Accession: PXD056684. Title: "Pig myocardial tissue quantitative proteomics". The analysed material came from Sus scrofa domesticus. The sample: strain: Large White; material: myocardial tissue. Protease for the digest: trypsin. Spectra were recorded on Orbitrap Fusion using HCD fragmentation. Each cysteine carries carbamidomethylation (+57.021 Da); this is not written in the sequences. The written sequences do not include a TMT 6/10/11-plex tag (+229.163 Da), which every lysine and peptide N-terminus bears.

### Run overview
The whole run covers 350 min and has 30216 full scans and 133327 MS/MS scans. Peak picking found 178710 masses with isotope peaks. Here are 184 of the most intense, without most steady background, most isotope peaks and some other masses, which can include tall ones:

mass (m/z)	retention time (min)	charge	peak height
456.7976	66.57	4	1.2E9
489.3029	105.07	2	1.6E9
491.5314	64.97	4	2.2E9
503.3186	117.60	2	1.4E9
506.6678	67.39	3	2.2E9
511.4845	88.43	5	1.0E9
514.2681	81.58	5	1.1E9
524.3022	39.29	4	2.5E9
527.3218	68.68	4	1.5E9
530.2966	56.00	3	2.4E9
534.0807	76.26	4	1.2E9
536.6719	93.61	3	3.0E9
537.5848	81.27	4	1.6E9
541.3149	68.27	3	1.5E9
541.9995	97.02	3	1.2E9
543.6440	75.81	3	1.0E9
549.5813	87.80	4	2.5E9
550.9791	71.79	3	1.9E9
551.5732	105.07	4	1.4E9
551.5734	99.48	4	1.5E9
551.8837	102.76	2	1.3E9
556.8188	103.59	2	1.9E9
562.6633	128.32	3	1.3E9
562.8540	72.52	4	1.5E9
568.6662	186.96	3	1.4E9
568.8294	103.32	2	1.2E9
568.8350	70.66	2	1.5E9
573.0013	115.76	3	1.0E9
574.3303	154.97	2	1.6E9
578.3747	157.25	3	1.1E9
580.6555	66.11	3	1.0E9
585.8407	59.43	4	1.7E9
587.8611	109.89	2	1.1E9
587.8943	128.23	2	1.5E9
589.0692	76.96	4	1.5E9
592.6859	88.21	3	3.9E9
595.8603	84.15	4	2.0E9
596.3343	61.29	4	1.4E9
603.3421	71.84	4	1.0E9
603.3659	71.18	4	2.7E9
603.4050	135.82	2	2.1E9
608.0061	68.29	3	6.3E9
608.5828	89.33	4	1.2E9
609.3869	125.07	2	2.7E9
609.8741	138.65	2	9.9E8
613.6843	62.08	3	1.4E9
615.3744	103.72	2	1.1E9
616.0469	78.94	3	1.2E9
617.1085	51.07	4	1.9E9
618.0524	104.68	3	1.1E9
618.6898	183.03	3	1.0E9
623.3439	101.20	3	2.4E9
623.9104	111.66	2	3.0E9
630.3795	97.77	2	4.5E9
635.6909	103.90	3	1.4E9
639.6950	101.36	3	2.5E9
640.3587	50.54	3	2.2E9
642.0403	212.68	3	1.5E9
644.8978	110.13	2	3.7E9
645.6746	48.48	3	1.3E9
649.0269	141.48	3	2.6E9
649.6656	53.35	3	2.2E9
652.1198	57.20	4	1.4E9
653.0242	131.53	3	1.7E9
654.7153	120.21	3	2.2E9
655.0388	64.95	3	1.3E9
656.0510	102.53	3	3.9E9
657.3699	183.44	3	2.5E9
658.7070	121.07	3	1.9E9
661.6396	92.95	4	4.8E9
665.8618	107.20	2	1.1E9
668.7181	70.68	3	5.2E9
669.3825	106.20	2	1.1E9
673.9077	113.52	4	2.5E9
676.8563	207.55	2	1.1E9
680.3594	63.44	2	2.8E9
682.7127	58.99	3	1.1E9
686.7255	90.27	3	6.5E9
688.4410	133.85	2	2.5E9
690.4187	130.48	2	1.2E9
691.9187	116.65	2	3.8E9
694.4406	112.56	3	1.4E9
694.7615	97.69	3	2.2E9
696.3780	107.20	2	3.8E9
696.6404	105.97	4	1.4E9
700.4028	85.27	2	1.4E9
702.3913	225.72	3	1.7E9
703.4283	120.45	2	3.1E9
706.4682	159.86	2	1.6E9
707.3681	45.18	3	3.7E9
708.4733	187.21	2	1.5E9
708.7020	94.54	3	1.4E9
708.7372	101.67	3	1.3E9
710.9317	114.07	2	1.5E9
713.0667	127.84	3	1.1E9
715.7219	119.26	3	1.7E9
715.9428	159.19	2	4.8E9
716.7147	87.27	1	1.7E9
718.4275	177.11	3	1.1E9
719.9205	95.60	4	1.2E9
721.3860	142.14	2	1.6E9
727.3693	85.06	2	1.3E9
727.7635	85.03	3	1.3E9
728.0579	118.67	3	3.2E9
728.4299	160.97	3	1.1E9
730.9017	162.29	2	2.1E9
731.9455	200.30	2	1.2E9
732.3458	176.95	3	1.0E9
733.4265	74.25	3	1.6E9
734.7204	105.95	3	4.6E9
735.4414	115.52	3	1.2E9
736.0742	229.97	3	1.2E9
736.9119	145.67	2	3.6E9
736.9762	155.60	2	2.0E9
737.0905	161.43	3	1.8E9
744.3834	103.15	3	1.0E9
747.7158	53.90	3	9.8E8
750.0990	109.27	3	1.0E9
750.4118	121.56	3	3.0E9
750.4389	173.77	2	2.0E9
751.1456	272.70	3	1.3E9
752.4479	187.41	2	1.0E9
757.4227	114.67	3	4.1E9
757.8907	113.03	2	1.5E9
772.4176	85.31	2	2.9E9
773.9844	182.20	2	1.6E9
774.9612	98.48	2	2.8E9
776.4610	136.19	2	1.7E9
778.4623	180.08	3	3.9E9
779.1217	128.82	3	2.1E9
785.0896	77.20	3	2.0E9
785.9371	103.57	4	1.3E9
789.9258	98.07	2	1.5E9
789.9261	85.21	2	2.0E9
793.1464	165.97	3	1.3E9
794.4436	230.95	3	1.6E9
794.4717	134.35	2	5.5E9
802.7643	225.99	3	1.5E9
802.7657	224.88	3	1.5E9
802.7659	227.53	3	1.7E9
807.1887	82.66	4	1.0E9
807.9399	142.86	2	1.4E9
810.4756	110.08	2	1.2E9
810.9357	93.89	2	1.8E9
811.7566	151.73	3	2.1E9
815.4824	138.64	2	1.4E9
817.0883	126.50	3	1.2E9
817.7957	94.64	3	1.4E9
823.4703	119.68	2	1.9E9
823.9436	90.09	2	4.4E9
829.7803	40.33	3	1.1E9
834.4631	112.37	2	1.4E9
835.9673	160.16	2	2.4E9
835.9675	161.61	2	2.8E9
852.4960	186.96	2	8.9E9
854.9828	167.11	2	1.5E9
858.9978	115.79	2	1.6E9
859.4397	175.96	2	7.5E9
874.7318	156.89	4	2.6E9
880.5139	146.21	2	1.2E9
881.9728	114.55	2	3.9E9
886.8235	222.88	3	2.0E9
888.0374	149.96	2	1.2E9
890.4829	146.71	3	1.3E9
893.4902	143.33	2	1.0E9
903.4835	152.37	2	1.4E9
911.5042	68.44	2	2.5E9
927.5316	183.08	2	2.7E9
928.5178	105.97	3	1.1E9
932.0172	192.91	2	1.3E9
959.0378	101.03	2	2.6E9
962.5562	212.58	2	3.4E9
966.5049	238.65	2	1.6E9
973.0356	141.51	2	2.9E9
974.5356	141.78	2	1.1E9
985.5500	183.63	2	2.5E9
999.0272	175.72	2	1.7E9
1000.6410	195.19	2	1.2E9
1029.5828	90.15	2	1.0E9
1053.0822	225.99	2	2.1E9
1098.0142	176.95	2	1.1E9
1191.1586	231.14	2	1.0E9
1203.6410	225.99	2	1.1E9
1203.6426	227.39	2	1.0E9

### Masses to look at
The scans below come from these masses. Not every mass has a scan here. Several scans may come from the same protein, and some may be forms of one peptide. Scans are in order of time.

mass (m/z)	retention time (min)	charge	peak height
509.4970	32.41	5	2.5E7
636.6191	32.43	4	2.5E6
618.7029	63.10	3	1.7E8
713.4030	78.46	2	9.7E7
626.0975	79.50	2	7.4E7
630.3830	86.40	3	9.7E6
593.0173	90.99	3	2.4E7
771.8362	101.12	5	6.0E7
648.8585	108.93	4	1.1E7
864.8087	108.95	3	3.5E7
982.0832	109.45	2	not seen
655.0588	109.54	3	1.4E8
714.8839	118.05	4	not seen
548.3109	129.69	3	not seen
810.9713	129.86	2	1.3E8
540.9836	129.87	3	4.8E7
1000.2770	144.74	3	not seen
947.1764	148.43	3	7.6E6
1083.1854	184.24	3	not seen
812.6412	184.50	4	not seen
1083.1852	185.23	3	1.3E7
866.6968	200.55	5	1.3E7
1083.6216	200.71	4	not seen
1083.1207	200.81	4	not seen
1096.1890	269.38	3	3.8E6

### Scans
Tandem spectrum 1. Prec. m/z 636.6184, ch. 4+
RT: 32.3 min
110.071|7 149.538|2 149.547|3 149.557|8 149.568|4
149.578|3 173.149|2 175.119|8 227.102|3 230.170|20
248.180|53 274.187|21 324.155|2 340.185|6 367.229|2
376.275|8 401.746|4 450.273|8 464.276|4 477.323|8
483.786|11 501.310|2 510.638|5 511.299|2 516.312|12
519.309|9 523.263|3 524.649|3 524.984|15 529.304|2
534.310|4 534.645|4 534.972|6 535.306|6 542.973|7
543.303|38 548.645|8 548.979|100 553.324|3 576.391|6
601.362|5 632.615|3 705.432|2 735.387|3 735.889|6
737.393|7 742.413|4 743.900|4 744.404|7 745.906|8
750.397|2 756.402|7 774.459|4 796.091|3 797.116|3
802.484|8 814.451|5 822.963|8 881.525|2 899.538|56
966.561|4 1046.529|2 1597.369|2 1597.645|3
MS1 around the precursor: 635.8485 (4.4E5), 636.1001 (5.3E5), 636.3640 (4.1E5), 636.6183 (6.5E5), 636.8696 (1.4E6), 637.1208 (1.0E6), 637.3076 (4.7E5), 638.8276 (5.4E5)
Assigned peaks: b10^3 548.979; y6 899.538; cleaved tag 230.170; b4^2 483.786; b10^2 822.963; y1 376.275; y2 477.323; y5 802.484; y6^2 450.273; y3 576.391; b10-NH3^2 814.451; b6-H2O^2 601.362; b9^3 510.638; b4 966.561; y5^2 401.746; int. PGRPD 523.263; b5-NH3^2 553.324; int. PE 227.102; int. PPE 324.155; y6-H2O 881.525; y4 705.432
Peptide: TKYDRPGRPDPPEVTK [99%]
From: Titin (A0A8D1CN76)

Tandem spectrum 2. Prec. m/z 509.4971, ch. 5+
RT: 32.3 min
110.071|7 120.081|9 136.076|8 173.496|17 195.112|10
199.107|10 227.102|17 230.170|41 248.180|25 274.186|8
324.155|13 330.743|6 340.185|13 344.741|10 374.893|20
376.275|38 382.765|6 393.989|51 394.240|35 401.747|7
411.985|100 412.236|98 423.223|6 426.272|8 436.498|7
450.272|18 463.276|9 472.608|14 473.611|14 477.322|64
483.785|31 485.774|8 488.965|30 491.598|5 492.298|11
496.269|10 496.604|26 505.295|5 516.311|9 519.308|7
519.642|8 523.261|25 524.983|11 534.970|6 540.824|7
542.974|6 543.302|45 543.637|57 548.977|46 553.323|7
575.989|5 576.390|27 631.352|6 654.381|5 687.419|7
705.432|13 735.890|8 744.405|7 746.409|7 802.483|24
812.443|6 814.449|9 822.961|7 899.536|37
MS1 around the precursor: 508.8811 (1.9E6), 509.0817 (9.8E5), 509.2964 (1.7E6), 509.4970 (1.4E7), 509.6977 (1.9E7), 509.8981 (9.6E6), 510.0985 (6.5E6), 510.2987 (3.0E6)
The same neutral mass as scan 1, in a different charge state and at about the same time. The peaks in common include scan 1's y1, y2, y3, y4, y5, y5^2, y6 and y6^2.
Assigned peaks: y2 477.322; b10^3 548.977; cleaved tag 230.170; y1 376.275; y6 899.536; b4^2 483.785; y3 576.390; int. PGRPD 523.261; y5 802.483; b5^3 374.893; y6^2 450.272; int. PPE 324.155; y4 705.432; b2^2 344.741; b10-NH3^2 814.449; imm. Y 136.076; b3^2 426.272; y5^2 401.747; y4-H2O 687.419; b10^2 822.961; b5-NH3^2 553.323; int. PPEV 423.223
Peptide: TKYDRPGRPDPPEVTK [99%]
From: Titin (A0A8D1CN76)

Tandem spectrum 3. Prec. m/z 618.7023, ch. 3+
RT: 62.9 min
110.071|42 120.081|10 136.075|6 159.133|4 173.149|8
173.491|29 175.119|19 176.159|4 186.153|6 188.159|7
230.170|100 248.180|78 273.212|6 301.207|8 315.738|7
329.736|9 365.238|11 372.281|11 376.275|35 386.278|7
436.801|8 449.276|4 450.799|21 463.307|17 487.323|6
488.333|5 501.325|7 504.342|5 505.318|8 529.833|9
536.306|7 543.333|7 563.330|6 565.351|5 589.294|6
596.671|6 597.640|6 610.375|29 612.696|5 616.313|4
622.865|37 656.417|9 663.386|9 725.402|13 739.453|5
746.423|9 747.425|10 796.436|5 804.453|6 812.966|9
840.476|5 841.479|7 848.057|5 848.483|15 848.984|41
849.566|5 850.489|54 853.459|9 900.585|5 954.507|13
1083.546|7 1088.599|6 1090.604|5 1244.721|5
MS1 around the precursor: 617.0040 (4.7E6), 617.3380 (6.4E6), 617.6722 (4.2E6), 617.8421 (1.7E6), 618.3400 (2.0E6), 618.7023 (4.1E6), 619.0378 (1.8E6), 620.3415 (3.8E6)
Assigned peaks: cleaved tag 230.170; b8^2 622.865; y1 376.275; y3 610.375; b4^2 450.799; y2 463.307; y4 725.402; y7 954.507; imm. F 120.081; b6^2 529.833; b2^2 329.736; y6 853.459; b1 301.207; b3^2 386.278; y8 1083.546; b5^2 501.325; a1 273.212; b8 1244.721; parent-H2O^3 612.696; b7^2 565.351; b4 900.585; y5 796.436
Peptide: AKIETGADFSK [99%]
From: Titin (A0A8D1CN76)

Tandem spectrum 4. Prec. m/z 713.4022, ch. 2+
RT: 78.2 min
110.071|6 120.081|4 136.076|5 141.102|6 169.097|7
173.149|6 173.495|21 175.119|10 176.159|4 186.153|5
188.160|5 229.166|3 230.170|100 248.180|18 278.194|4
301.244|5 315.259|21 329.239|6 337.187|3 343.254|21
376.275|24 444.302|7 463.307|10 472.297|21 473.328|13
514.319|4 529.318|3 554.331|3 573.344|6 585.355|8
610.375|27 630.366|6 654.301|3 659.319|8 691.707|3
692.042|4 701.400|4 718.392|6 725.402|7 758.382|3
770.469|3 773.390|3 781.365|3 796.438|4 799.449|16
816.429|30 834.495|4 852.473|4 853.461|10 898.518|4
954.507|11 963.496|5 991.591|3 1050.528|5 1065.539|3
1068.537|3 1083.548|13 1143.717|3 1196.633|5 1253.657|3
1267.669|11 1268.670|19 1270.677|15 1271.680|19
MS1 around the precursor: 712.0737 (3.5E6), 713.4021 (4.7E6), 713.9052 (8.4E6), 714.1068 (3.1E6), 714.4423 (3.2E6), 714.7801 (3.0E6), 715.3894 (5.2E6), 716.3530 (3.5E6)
Relative to scan 3, this peptide measures about 428.30 Da lighter. Shared peaks include scan 3's y1, y2, y3, y4, y5, y6, y7 and y8. Moved by the same mass: scan 3's b4 to 472.297 (b2 here), b8 to 816.429 (b6 here).
Assigned peaks: cleaved tag 230.170; b6 816.429; y3 610.375; y1 376.275; a1 315.259; b2 472.297; b1 343.254; y8 1083.548; y7 954.507; y2 463.307; y6 853.461; a2 444.302; y4 725.402; b3 573.344; b4 630.366; b7 963.496; b8 1050.528; y5 796.438; imm. F 120.081; b5 701.400; y8-H2O 1065.539
Peptide: IETGADFSK [99%]
From: Titin (A0A8D1CN76)

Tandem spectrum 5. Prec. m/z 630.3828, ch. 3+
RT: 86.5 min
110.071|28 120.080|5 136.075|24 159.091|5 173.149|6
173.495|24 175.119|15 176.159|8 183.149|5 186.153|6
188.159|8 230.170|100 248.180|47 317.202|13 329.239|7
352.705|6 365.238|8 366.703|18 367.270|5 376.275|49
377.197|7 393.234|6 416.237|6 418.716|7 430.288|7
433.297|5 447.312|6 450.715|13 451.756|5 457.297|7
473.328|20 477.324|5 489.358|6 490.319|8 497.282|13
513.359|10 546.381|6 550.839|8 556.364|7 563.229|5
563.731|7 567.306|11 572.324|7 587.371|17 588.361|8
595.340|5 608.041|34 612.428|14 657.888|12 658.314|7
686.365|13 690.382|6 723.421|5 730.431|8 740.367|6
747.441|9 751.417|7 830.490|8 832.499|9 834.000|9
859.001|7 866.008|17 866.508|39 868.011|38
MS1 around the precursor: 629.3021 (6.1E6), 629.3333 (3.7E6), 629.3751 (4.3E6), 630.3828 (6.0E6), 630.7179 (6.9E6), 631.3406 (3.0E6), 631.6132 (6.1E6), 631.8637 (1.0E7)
Assigned peaks: cleaved tag 230.170; y1 376.275; imm. Y 136.075; b1 317.202; b4 588.361; y8^2 730.431; b5 751.417; b2 430.288; y2^2 367.270; a5 723.421
Peptide: SITGYYLEKK [90%]
From: Titin (A0A8D1CN76)

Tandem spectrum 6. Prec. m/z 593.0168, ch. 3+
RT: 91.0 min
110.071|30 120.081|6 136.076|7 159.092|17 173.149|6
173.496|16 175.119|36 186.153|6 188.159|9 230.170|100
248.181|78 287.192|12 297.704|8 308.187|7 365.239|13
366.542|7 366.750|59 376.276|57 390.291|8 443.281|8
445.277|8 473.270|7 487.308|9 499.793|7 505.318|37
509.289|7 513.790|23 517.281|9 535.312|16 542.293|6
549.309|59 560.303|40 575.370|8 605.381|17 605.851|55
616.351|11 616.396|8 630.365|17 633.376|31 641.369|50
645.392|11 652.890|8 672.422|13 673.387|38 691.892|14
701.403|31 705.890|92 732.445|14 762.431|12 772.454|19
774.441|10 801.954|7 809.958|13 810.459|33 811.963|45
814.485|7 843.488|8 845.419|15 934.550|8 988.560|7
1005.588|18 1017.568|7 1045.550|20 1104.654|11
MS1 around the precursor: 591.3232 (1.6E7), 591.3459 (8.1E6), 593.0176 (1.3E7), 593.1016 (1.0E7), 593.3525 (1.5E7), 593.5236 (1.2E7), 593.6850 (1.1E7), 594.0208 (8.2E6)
Assigned peaks: cleaved tag 230.170; y4^2 366.750; b3 560.303; b4 673.387; y1 175.119; b8 1045.550; b5 772.454; y7 1005.588; imm. W 159.092; b1 287.192; y8 1104.654; a4 645.392; y3-NH3 616.396; b6 843.488; y6 934.550; y10^2 652.890; a2 445.277; y7-NH3 988.560; b2 473.270; b3-H2O 542.293
Peptide: GWSIVASDVTKR [99%]
From: Titin (A0A8D1CN76)

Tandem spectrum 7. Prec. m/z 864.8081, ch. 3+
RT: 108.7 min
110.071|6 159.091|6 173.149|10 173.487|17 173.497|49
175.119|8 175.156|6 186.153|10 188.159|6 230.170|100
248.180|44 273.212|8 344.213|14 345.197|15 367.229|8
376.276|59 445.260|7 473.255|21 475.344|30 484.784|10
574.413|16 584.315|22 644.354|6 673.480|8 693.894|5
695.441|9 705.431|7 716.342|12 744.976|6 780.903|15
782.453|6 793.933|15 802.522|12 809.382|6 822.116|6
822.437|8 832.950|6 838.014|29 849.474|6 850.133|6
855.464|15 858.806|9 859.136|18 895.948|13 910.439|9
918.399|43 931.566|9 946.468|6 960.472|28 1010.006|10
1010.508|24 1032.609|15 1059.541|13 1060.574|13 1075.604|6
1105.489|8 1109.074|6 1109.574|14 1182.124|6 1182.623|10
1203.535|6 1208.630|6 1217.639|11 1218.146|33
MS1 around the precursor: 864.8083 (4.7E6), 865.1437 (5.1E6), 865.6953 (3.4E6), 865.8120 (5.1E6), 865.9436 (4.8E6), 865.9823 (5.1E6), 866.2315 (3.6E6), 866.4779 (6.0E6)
Assigned peaks: cleaved tag 230.170; y1 376.276; b7 918.399; y2 475.344; y10^2 838.014; b13^2 960.472; b14^2 13C 1010.508; b2 473.255; parent-NH3^3 859.136; y3 574.413; y7 1032.609; b10^2 780.903; b1 344.213; b16^2 13C 1109.574; b12^2 895.948; b15^2 1059.541; y5 802.522; b5 716.342; b14^2 1010.006; y8^2 695.441; parent-H2O^3 858.806; y6 931.566; y4 673.480; a2 445.260; y9^2 744.976; imm. W 159.091; b16^2 1109.074
Peptide: NEGGESDWVKTEEVVVK [99%]
From: Titin (A0A8D1CN76)

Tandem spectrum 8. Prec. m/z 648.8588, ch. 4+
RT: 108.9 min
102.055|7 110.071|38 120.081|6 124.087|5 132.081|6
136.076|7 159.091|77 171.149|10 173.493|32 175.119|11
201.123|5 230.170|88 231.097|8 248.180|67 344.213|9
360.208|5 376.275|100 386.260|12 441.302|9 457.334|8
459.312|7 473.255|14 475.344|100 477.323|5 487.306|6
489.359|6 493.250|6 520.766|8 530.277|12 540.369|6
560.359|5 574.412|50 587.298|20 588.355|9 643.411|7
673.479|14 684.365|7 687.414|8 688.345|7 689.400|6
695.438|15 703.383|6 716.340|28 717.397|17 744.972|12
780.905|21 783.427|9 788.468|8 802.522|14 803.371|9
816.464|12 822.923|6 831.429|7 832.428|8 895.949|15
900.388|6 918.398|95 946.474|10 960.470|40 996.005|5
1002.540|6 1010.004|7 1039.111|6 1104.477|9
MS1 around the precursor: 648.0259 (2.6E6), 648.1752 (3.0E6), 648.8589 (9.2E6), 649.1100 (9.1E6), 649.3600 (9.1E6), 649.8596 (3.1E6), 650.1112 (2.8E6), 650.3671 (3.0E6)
The same neutral mass as scan 7, in a different charge state and at about the same time. Shared peaks include that scan's b14^2, y1, y2, y3, y4, y5, y8^2 and y9^2.
Assigned peaks: y1 376.275; y2 475.344; b7 918.398; cleaved tag 230.170; imm. W 159.091; y3 574.412; b13^2 960.470; b5 716.340; b10^2 780.905; b4 587.298; int. KTEE 717.397; y8^2 695.438; b12^2 895.949; y5 802.522; b2 473.255; y4 673.479; b3 530.277; y9^2 744.972; int. KTE 588.355; b1 344.213; b8 1104.477; int. KT-H2O 441.302; b6 803.371; y2-H2O 457.334; int. TE 231.097; int. WVK 643.411; imm. E 102.055; b14^2 1010.004; int. KT 459.312; b11^2 831.429; a5 688.345; b7-H2O 900.388; b11-NH3^2 822.923
Peptide: NEGGESDWVKTEEVVVK [99%]
From: Titin (A0A8D1CN76)

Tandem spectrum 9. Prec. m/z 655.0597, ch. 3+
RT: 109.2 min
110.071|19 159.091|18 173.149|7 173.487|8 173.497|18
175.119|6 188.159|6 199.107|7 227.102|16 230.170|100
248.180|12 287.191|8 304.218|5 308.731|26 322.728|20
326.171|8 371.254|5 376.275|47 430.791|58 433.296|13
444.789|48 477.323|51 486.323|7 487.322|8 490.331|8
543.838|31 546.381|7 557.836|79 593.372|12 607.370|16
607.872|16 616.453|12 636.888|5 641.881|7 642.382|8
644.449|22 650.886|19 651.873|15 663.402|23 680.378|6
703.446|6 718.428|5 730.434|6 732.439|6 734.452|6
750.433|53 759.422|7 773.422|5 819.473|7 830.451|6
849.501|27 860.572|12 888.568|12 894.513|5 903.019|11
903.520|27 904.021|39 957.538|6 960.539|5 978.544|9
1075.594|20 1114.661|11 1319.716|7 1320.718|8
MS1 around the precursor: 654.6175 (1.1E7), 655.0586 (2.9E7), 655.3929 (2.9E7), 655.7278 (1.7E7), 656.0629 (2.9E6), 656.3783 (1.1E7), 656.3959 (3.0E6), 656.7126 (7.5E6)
Assigned peaks: cleaved tag 230.170; b6^2 557.836; y4 750.433; y2 477.323; b4^2 444.789; y1 376.275; y5 849.501; y3 663.402; b2 644.449; y7 1075.594; b2^2 322.728; b8^2 650.886; imm. W 159.091; b7^2 13C 607.872; b7^2 607.370; int. PE 227.102; b4 888.568; a4 860.572; a2 616.453; b6 1114.661; y6 978.544; b1 287.191; b8-H2O^2 13C 642.382; int. PEV 326.171; y9 13C 1320.718; y9 1319.716; b8-H2O^2 641.881; int. PE-CO 199.107; b3^2 371.254; y6-H2O 960.539
Peptide: GKPFPEVSWTK [99%]
From: Titin (A0A8D1CN76)

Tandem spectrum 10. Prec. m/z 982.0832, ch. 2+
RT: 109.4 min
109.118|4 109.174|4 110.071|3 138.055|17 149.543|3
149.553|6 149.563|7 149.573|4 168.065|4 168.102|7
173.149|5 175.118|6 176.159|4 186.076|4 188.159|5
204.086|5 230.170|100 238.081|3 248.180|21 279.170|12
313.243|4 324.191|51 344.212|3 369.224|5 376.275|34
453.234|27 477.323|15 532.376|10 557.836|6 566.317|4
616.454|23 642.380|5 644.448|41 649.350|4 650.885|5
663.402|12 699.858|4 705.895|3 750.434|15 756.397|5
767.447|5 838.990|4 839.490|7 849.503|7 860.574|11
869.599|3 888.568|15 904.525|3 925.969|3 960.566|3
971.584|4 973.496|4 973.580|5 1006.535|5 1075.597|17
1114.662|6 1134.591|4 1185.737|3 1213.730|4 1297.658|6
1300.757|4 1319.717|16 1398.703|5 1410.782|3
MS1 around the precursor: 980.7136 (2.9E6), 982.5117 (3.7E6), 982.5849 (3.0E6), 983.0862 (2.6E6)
The same neutral mass as scan 9, in a different charge state and at about the same time. Shared peaks include scan 9's b8^2, y1, y2, y3, y4, y5, y7 and y9.
Assigned peaks: cleaved tag 230.170; b2 644.448; y1 376.275; a2 616.454; y7 1075.597; y9 1319.717; y4 750.434; y2 477.323; b4 888.568; y3 663.402; a4 860.574; y10^2 13C 839.490; y5 849.503; b6 1114.662; b6^2 557.836; b8^2 650.885; b7 1213.730; y10^2 838.990; b8 1300.757; a7 1185.737
Peptide: GKPFPEVSWTK [99%]
From: Titin (A0A8D1CN76)

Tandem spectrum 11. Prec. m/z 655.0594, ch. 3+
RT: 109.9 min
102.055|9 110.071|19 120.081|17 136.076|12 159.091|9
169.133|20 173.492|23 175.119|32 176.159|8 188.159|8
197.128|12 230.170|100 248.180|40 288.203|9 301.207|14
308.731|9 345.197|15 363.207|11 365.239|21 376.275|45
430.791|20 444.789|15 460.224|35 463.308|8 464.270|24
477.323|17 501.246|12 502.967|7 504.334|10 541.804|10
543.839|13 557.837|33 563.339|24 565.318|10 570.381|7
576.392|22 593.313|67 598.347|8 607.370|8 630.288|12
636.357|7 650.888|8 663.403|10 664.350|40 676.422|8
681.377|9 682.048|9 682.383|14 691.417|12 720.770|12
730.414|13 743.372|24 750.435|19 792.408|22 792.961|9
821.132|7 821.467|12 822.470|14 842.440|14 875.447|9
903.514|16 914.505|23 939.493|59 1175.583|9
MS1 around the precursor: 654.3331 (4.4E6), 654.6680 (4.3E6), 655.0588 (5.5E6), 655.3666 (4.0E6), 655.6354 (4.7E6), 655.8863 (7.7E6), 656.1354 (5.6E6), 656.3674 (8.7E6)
The same precursor as scan 9. The peaks in common include that scan's b4^2, b6^2, b7^2, b8^2, y1, y2, y3 and y4.
Assigned peaks: cleaved tag 230.170; y1 376.275; b6^2 557.837; y4 750.435; y2 477.323; imm. F 120.081; b4^2 444.789; y3 663.403; imm. W 159.091; imm. E 102.055; b7^2 607.370; b8^2 650.888
Peptide: GKPFPEVSWTK [99%]
From: Titin (A0A8D1CN76)
Another precursor seems to contribute: AYEAQTEPVLEYYR [z=3] - y1 175.119; b2 464.270; y3 501.246; b3 593.313; y4 630.288; b4 664.350; y5 743.372; b5 792.408; y6 842.440; y7 939.493

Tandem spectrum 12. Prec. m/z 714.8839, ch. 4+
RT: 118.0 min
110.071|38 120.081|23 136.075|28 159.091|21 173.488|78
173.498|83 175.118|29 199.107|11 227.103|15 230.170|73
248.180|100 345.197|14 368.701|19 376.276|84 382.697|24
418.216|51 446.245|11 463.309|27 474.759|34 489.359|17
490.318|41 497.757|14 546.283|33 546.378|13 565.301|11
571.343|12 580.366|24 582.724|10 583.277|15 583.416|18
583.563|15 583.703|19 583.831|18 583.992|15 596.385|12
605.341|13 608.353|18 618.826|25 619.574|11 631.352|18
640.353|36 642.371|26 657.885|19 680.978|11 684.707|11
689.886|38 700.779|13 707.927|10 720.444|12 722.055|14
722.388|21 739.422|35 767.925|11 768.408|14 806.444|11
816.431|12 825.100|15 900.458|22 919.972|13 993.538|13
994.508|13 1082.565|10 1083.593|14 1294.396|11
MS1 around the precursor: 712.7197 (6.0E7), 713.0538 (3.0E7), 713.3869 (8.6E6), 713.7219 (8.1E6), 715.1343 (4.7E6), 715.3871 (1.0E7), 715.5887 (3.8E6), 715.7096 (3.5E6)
Assigned peaks: y1 376.276; cleaved tag 230.170; y3 490.318; b8^2 689.886; b7^2 640.353; b9^2 739.422; y8^2 546.283; imm. Y 136.075; imm. W 159.091; b7-H2O^2 631.352; y5 768.408; y7^2 497.757; y4 605.341; y7 994.508
Peptide: VSKEEM(ox)TVVWTPPEYDGGK at M+1 [99%]
From: Titin (A0A8D1CN76)

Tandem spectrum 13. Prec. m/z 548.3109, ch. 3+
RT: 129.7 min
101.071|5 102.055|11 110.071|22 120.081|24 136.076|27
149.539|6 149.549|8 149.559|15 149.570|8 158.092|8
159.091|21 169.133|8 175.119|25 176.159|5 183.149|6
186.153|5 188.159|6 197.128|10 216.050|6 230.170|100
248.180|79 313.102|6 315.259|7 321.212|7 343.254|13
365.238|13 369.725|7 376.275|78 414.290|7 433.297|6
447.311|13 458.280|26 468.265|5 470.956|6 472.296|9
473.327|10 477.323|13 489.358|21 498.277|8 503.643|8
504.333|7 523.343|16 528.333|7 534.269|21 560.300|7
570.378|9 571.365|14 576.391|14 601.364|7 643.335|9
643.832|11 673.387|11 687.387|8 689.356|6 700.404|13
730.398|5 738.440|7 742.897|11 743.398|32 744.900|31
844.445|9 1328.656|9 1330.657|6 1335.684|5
Assigned peaks: cleaved tag 230.170; y1 376.275; imm. W 159.091; y3 576.391; y2 477.323; b4 673.387; b3 560.300
Peptide: GWSIVASDVTK plus a sodium ion in place of a proton (+21.982 Da), site not determined [90%]
From: Titin (A0A8D1CN76)

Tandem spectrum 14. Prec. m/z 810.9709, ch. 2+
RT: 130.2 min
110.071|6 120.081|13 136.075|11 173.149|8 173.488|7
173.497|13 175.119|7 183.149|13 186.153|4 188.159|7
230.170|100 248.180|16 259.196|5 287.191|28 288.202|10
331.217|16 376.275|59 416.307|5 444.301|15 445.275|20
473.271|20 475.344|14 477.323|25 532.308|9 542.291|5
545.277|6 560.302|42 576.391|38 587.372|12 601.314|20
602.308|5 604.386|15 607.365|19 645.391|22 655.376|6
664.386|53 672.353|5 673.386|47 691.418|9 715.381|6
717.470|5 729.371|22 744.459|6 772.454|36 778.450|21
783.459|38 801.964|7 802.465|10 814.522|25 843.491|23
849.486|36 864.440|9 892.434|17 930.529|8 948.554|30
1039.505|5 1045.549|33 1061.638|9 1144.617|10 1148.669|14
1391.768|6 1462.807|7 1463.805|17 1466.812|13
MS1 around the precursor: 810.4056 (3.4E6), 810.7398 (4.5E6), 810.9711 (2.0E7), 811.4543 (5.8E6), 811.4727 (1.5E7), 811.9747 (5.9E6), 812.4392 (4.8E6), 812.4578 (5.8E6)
Relative to scan 13, this peptide measures about 21.98 Da lighter. Recurring here: scan 13's b3, b4, y1, y2 and y3.
Assigned peaks: cleaved tag 230.170; y1 376.275; b4 673.386; b3 560.302; y3 576.391; b5 772.454; y6 849.486; b8 1045.549; y7 948.554; b1 287.191; y2 477.323; b6 843.491; a4 645.391; y5 778.450; a2 445.275; b2 473.271; y9 1148.669; parent-NH3^2 802.465; b9 1144.617; y4 691.418; y8 1061.638; a3 532.308; b7 930.529; parent-H2O^2 801.964; b4-H2O 655.376; a5 744.459; a1 259.196; b3-H2O 542.291
Peptide: GWSIVASDVTK [99%]
From: Titin (A0A8D1CN76)

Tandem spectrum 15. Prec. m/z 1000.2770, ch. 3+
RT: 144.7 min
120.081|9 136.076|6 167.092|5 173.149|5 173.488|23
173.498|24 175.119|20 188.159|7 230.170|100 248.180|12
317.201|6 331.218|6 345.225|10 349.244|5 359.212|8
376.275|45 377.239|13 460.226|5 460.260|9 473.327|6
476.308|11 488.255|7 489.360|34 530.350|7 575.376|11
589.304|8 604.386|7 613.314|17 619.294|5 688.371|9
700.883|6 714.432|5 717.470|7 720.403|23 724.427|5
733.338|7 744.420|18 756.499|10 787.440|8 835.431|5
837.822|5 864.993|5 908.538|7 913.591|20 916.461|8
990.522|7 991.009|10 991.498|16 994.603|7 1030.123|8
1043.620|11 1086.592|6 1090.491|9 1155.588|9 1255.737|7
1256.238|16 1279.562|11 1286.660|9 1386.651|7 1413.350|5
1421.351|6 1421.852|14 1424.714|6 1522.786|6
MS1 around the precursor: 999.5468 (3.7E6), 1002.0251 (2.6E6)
Assigned peaks: cleaved tag 230.170; y1 376.275; y2 489.360; y6 913.591; b9^2 744.420; b16^2 13C 1256.238; b12^2 1043.620; y9^2 756.499; b2 460.260; b4 688.371; b3 589.304; b5 787.440; y3 604.386; parent-NH3^3 994.603; b16^2 1255.737; y4 717.470; b1 331.218; b11^2 864.993; int. DLQK 714.432
Peptide: TEEVVVKEDLQKPVLDLK [99%]
From: Titin (A0A8D1CN76)

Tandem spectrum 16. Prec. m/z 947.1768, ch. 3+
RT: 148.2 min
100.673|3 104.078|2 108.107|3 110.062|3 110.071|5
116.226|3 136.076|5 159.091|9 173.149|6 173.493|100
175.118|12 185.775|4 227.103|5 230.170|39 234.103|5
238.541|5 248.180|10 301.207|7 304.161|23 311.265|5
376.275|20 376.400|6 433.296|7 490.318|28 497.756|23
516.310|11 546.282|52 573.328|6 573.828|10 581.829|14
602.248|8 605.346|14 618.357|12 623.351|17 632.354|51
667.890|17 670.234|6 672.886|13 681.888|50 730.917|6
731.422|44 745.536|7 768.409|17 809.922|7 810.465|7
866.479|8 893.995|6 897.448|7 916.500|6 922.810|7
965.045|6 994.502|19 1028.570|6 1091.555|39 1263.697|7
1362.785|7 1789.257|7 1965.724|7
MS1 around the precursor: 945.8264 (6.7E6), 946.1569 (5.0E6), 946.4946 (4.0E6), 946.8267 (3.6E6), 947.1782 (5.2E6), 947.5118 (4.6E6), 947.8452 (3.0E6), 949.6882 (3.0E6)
Assigned peaks: y8^2 546.282; b7^2 632.354; b8^2 681.888; b9^2 731.422; y8 1091.555; cleaved tag 230.170; y3 490.318; y7^2 497.756; y1 376.275; y7 994.502; b7-H2O^2 623.351; y5 768.409; b6^2 581.829; y4 605.346; b8-H2O^2 672.886; b5^2 516.310; imm. W 159.091; b11-NH3^2 866.479; int. PPEYD 602.248; b7 1263.697; y2 433.296; y6 897.448; a3 745.536; int. PE 227.103; imm. Y 136.076
Peptide: VSKEEMTVVWTPPEYDGGK [99%]
From: Titin (A0A8D1CN76)

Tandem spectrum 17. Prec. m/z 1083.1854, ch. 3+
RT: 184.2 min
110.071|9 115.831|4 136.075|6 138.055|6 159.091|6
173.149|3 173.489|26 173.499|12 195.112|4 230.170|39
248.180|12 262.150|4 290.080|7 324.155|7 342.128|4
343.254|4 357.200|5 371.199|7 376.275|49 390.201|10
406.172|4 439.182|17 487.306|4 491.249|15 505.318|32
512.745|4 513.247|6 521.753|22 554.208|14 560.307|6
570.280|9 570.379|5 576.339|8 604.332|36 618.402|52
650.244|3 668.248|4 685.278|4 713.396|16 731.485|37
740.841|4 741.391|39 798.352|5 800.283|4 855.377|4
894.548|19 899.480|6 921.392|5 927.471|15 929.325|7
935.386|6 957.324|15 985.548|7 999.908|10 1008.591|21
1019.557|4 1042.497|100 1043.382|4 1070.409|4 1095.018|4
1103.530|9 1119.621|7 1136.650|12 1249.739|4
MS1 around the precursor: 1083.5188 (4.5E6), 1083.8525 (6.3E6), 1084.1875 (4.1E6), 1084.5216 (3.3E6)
Assigned peaks: b6 1042.497; y3 618.402; y1 376.275; cleaved tag 230.170; b4 741.391; y4 731.485; b3 604.332; y2 505.318; b6^2 521.753; y6 1008.591; y5 894.548; int. DPPE 439.182; a4 713.396; b2 491.249; b5 927.471; int. PPEDD 554.208; y7 1136.650; b15^2 999.908; b1 390.201; y17^2 1103.530; imm. H 110.071; b7^2 570.280; a3 576.339; b4^2 371.199; int. CE 290.080; int. PPE 324.155; y7-NH3 1119.621; a5 899.480; b14^2 935.386; imm. W 159.091; imm. Y 136.075; b11^2 798.352; b10^2 740.841; int. QNY 406.172; y8 1249.739; int. PP 195.112; int. PED 342.128; y2-H2O 487.306; y17-NH3^2 1095.018; b6-H2O^2 512.745; b13^2 855.377
Peptide: CTLHWDPPEDDGGCEIQNYILEK [99%]
From: Titin (A0A8D1CN76)

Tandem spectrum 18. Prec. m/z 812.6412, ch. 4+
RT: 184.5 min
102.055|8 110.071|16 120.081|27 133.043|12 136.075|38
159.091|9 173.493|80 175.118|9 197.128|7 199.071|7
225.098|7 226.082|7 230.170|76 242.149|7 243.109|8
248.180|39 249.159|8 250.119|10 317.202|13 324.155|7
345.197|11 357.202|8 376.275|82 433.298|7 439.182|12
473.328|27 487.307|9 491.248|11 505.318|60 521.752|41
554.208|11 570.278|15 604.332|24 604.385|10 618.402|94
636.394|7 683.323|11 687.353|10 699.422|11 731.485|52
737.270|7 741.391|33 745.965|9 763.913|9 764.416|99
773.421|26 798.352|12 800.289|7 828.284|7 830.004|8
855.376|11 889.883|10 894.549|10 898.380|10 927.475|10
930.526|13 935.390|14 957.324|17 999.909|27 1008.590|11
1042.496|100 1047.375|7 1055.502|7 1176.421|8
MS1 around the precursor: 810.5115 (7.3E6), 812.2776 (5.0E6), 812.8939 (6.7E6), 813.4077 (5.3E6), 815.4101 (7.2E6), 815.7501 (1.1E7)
Same neutral mass as scan 17, in a different charge state and at about the same time. The peaks in common include that scan's b14^2, b15^2, y1, y2, y3, y4, y5 and y6.
Assigned peaks: b6 1042.496; y3 618.402; y1 376.275; cleaved tag 230.170; y2 505.318; y4 731.485; b6^2 521.752; imm. Y 136.075; b4 741.391; b15^2 999.909; b3 604.332; imm. H 110.071; b7^2 570.278; b14^2 935.390; int. DPPE 439.182; imm. C(cam) 133.043; b11^2 798.352; int. PPEDD 554.208; y6 1008.590; b2 491.248; b9^2 683.323; b13^2 855.376; y5 894.549; b5 927.475; imm. W 159.091; y2-H2O 487.307; imm. E 102.055; int. QN 243.109; int. IQ 242.149; int. PPE 324.155
Peptide: CTLHWDPPEDDGGCEIQNYILEK [99%]
From: Titin (A0A8D1CN76)

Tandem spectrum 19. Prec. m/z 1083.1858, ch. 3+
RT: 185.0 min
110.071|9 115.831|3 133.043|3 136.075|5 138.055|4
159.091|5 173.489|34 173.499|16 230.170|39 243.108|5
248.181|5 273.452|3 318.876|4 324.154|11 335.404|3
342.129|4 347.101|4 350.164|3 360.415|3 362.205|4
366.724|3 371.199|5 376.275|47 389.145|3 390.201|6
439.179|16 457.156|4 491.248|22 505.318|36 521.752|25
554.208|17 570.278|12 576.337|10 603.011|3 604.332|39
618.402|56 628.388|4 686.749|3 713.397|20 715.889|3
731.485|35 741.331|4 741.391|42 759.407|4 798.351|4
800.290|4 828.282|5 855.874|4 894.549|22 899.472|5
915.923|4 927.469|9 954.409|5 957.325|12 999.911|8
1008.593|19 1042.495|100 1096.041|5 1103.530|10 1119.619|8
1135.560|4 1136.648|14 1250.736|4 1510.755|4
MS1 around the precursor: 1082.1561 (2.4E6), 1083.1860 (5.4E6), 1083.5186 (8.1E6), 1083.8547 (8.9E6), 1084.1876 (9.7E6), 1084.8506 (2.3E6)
Same neutral mass as scan 18, at another charge and at about the same time. Shared peaks include that scan's b11^2, b15^2, y1, y2, y3, y4, y5 and y6.
Assigned peaks: b6 1042.495; y3 618.402; y1 376.275; b4 741.391; b3 604.332; cleaved tag 230.170; y2 505.318; y4 731.485; b6^2 521.752; b2 491.248; y5 894.549; a4 713.397; y6 1008.593; int. PPEDD 554.208; int. DPPE 439.179; y7 1136.648; b7^2 570.278; int. PPE 324.154; y17^2 1103.530; a3 576.337; imm. H 110.071; b5 927.469; b15^2 999.911; y7-NH3 1119.619; b1 390.201; imm. W 159.091; a5 899.472; b4^2 371.199; int. QN 243.108; imm. Y 136.075; a1 362.205; b11^2 798.351; int. PEDD 457.156; int. PED 342.129; int. GCE 347.101; imm. C(cam) 133.043
Peptide: CTLHWDPPEDDGGCEIQNYILEK [99%]
From: Titin (A0A8D1CN76)

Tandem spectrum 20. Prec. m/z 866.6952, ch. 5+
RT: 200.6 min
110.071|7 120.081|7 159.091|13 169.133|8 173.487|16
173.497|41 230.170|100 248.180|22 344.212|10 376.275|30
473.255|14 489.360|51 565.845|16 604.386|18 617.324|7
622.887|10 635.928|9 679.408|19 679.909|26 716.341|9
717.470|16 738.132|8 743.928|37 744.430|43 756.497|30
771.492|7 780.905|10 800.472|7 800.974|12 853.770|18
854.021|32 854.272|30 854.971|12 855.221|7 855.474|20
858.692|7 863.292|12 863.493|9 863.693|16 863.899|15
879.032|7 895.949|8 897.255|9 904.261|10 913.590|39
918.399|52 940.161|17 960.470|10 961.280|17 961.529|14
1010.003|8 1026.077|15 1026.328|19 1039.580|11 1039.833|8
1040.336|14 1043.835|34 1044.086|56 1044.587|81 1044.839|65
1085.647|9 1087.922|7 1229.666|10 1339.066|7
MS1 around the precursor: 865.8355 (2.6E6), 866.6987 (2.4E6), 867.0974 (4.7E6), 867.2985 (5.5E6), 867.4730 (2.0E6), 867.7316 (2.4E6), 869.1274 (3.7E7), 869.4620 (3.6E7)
Relative to scan 15, this peptide measures about 1330.63 Da heavier. Recurring here: that scan's y1, y2, y3, y4, y6 and y9^2.
Assigned peaks: cleaved tag 230.170; b7 918.399; y2 489.360; y6 913.590; y1 376.275; y9^2 756.497; y3 604.386; b19^3 940.161; y4 717.470; parent-NH3^5 13C2 863.693; parent-NH3^5 13C3 863.899; b2 473.255; imm. W 159.091; parent-NH3^5 863.292; b13^2 960.470; b1 344.212; b10^2 780.905; y7^2 635.928; b5 716.341; parent-NH3^5 13C 863.493; y13^3 738.132; b12^2 895.949; b14^2 1010.003
Peptide: NEGGESDWVKTEEVVVKEDLQKPVLDLK [99%]
From: Titin (A0A8D1CN76)

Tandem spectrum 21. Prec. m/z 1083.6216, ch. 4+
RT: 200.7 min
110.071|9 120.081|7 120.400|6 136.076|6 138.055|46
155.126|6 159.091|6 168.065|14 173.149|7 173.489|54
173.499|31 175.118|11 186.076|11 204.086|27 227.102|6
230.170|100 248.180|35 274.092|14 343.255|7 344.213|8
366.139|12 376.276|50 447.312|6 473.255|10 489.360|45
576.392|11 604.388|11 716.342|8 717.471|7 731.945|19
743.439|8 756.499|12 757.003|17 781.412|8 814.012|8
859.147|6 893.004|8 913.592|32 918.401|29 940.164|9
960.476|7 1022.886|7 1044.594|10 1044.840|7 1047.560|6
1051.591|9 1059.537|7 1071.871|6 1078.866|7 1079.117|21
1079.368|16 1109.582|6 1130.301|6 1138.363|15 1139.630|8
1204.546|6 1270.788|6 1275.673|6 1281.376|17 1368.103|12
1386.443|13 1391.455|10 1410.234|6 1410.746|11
Assigned peaks: cleaved tag 230.170; y1 376.276; y2 489.360; y6 913.592; b7 918.401; parent-NH3^4 13C 1079.117; y9^2 13C 757.003; parent-NH3^4 13C2 1079.368; y9^2 756.499; y3 604.388; b2 473.255; b19^3 940.164; b1 344.213; b22^3 1139.630; b5 716.342; y10^2 814.012; b15^2 1059.537; y4 717.471; parent-NH3^4 1078.866; b13^2 960.476; imm. W 159.091
Peptide: NEGGESDWVKTEEVVVKEDLQKPVLDLK at M+2 [90%]
From: Titin (A0A8D1CN76)

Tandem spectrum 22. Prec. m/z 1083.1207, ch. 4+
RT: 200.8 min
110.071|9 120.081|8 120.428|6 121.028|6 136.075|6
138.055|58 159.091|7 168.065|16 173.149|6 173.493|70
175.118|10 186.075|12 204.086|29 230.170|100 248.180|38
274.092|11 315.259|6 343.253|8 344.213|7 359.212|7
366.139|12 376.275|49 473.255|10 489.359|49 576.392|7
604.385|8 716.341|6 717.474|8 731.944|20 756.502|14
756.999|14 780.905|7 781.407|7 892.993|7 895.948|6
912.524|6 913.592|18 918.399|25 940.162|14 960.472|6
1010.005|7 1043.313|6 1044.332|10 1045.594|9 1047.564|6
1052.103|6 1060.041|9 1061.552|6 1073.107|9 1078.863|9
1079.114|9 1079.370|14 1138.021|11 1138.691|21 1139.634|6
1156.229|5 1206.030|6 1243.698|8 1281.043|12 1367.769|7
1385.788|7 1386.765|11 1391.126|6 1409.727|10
Same neutral mass as scan 20, in a different charge state and at about the same time. Shared peaks include that scan's b14^2, b19^3, y1, y2, y3, y4, y6 and y9^2.
Assigned peaks: cleaved tag 230.170; y2 489.359; y1 376.275; b7 918.399; y6 913.592; y9^2 13C 756.999; parent-NH3^4 13C2 1079.370; b19^3 940.162; y9^2 756.502; b26^3 1281.043; y21^3 1138.021; b2 473.255; b19^2 1409.727; parent-NH3^4 1078.863; parent-NH3^4 13C 1079.114; y3 604.385; y4 717.474; b1 344.213; b10^2 13C 781.407; imm. W 159.091; b10^2 780.905; b14^2 1010.005; b12^2 895.948; b5 716.341; b13^2 960.472; b22^3 1139.634; y14^2 1156.229
Peptide: NEGGESDWVKTEEVVVKEDLQKPVLDLK [99%]
From: Titin (A0A8D1CN76)

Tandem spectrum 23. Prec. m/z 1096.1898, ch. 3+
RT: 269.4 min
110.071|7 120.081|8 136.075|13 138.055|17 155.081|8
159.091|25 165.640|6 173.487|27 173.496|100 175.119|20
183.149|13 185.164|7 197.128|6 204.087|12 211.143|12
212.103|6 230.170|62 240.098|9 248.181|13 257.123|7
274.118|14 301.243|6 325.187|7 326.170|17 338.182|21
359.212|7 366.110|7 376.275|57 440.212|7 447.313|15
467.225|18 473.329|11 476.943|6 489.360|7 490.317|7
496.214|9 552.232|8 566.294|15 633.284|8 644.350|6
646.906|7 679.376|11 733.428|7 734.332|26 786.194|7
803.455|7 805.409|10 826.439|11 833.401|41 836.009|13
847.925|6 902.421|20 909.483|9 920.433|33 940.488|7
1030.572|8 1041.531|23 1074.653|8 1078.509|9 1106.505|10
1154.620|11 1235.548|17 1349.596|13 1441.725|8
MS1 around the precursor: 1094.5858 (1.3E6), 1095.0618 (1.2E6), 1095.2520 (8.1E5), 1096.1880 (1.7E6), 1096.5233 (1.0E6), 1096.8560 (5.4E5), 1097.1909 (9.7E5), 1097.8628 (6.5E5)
Assigned peaks: cleaved tag 230.170; b5 833.401; b6 920.433; b4 734.332; imm. W 159.091; y8 1041.531; y2 338.182; b6-H2O 902.421; y1 175.119; y3 467.225; b8 1235.548; int. PLD 326.170; y4 566.294; b9 1349.596; imm. Y 136.075; y9 1154.620; y6 826.439; y5 679.376; a5 805.409; b7 1106.505; b3 633.284; y12 1441.725; imm. F 120.081; y7 940.488; b1 359.212; int. NPL 325.187; int. NPLD 440.212
Peptide: ENCTVSWENPLDNGGTEITNFIVEYR [99%]
From: Titin (A0A8D1CN76)

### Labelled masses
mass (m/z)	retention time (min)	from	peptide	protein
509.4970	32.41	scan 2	TKYDRPGRPDPPEVTK	Titin (A0A8D1CN76)
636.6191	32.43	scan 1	TKYDRPGRPDPPEVTK	Titin (A0A8D1CN76)
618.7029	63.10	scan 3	AKIETGADFSK	Titin (A0A8D1CN76)
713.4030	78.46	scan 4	IETGADFSK	Titin (A0A8D1CN76)
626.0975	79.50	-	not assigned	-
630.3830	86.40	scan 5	SITGYYLEKK	Titin (A0A8D1CN76)
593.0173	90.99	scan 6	GWSIVASDVTKR	Titin (A0A8D1CN76)
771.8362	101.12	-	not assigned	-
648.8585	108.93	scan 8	NEGGESDWVKTEEVVVK	Titin (A0A8D1CN76)
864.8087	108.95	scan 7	NEGGESDWVKTEEVVVK	Titin (A0A8D1CN76)
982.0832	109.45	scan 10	GKPFPEVSWTK	Titin (A0A8D1CN76)
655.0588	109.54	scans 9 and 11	GKPFPEVSWTK	Titin (A0A8D1CN76)
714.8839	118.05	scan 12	VSKEEM(ox)TVVWTPPEYDGGK at M+1	Titin (A0A8D1CN76)
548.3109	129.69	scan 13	GWSIVASDVTK with a sodium ion in place of a proton (+21.982 Da) (unlocalised)	Titin (A0A8D1CN76)
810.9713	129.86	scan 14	GWSIVASDVTK	Titin (A0A8D1CN76)
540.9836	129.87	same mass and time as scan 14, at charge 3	GWSIVASDVTK	Titin (A0A8D1CN76)
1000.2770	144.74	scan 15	TEEVVVKEDLQKPVLDLK	Titin (A0A8D1CN76)
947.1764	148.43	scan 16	VSKEEMTVVWTPPEYDGGK	Titin (A0A8D1CN76)
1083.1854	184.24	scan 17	CTLHWDPPEDDGGCEIQNYILEK	Titin (A0A8D1CN76)
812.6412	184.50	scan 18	CTLHWDPPEDDGGCEIQNYILEK	Titin (A0A8D1CN76)
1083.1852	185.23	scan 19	CTLHWDPPEDDGGCEIQNYILEK	Titin (A0A8D1CN76)
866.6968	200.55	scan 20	NEGGESDWVKTEEVVVKEDLQKPVLDLK	Titin (A0A8D1CN76)
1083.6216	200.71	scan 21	NEGGESDWVKTEEVVVKEDLQKPVLDLK at M+2	Titin (A0A8D1CN76)
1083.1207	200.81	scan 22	NEGGESDWVKTEEVVVKEDLQKPVLDLK	Titin (A0A8D1CN76)
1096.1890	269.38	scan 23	ENCTVSWENPLDNGGTEITNFIVEYR	Titin (A0A8D1CN76)

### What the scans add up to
- Scans 1, 2, 3, 4, 5, 6, 7, 8, 9, 10, 11, 12, 13, 14, 15, 16, 17, 18, 19, 20, 21, 22 and 23: 13 peptides of Titin (A0A8D1CN76). These scans cover residues 11613-11638, 11644-11655, 11776-11803, 11824-11834, 11847-11857, 11910-11932 and 11988-12032 of its 27023 residues.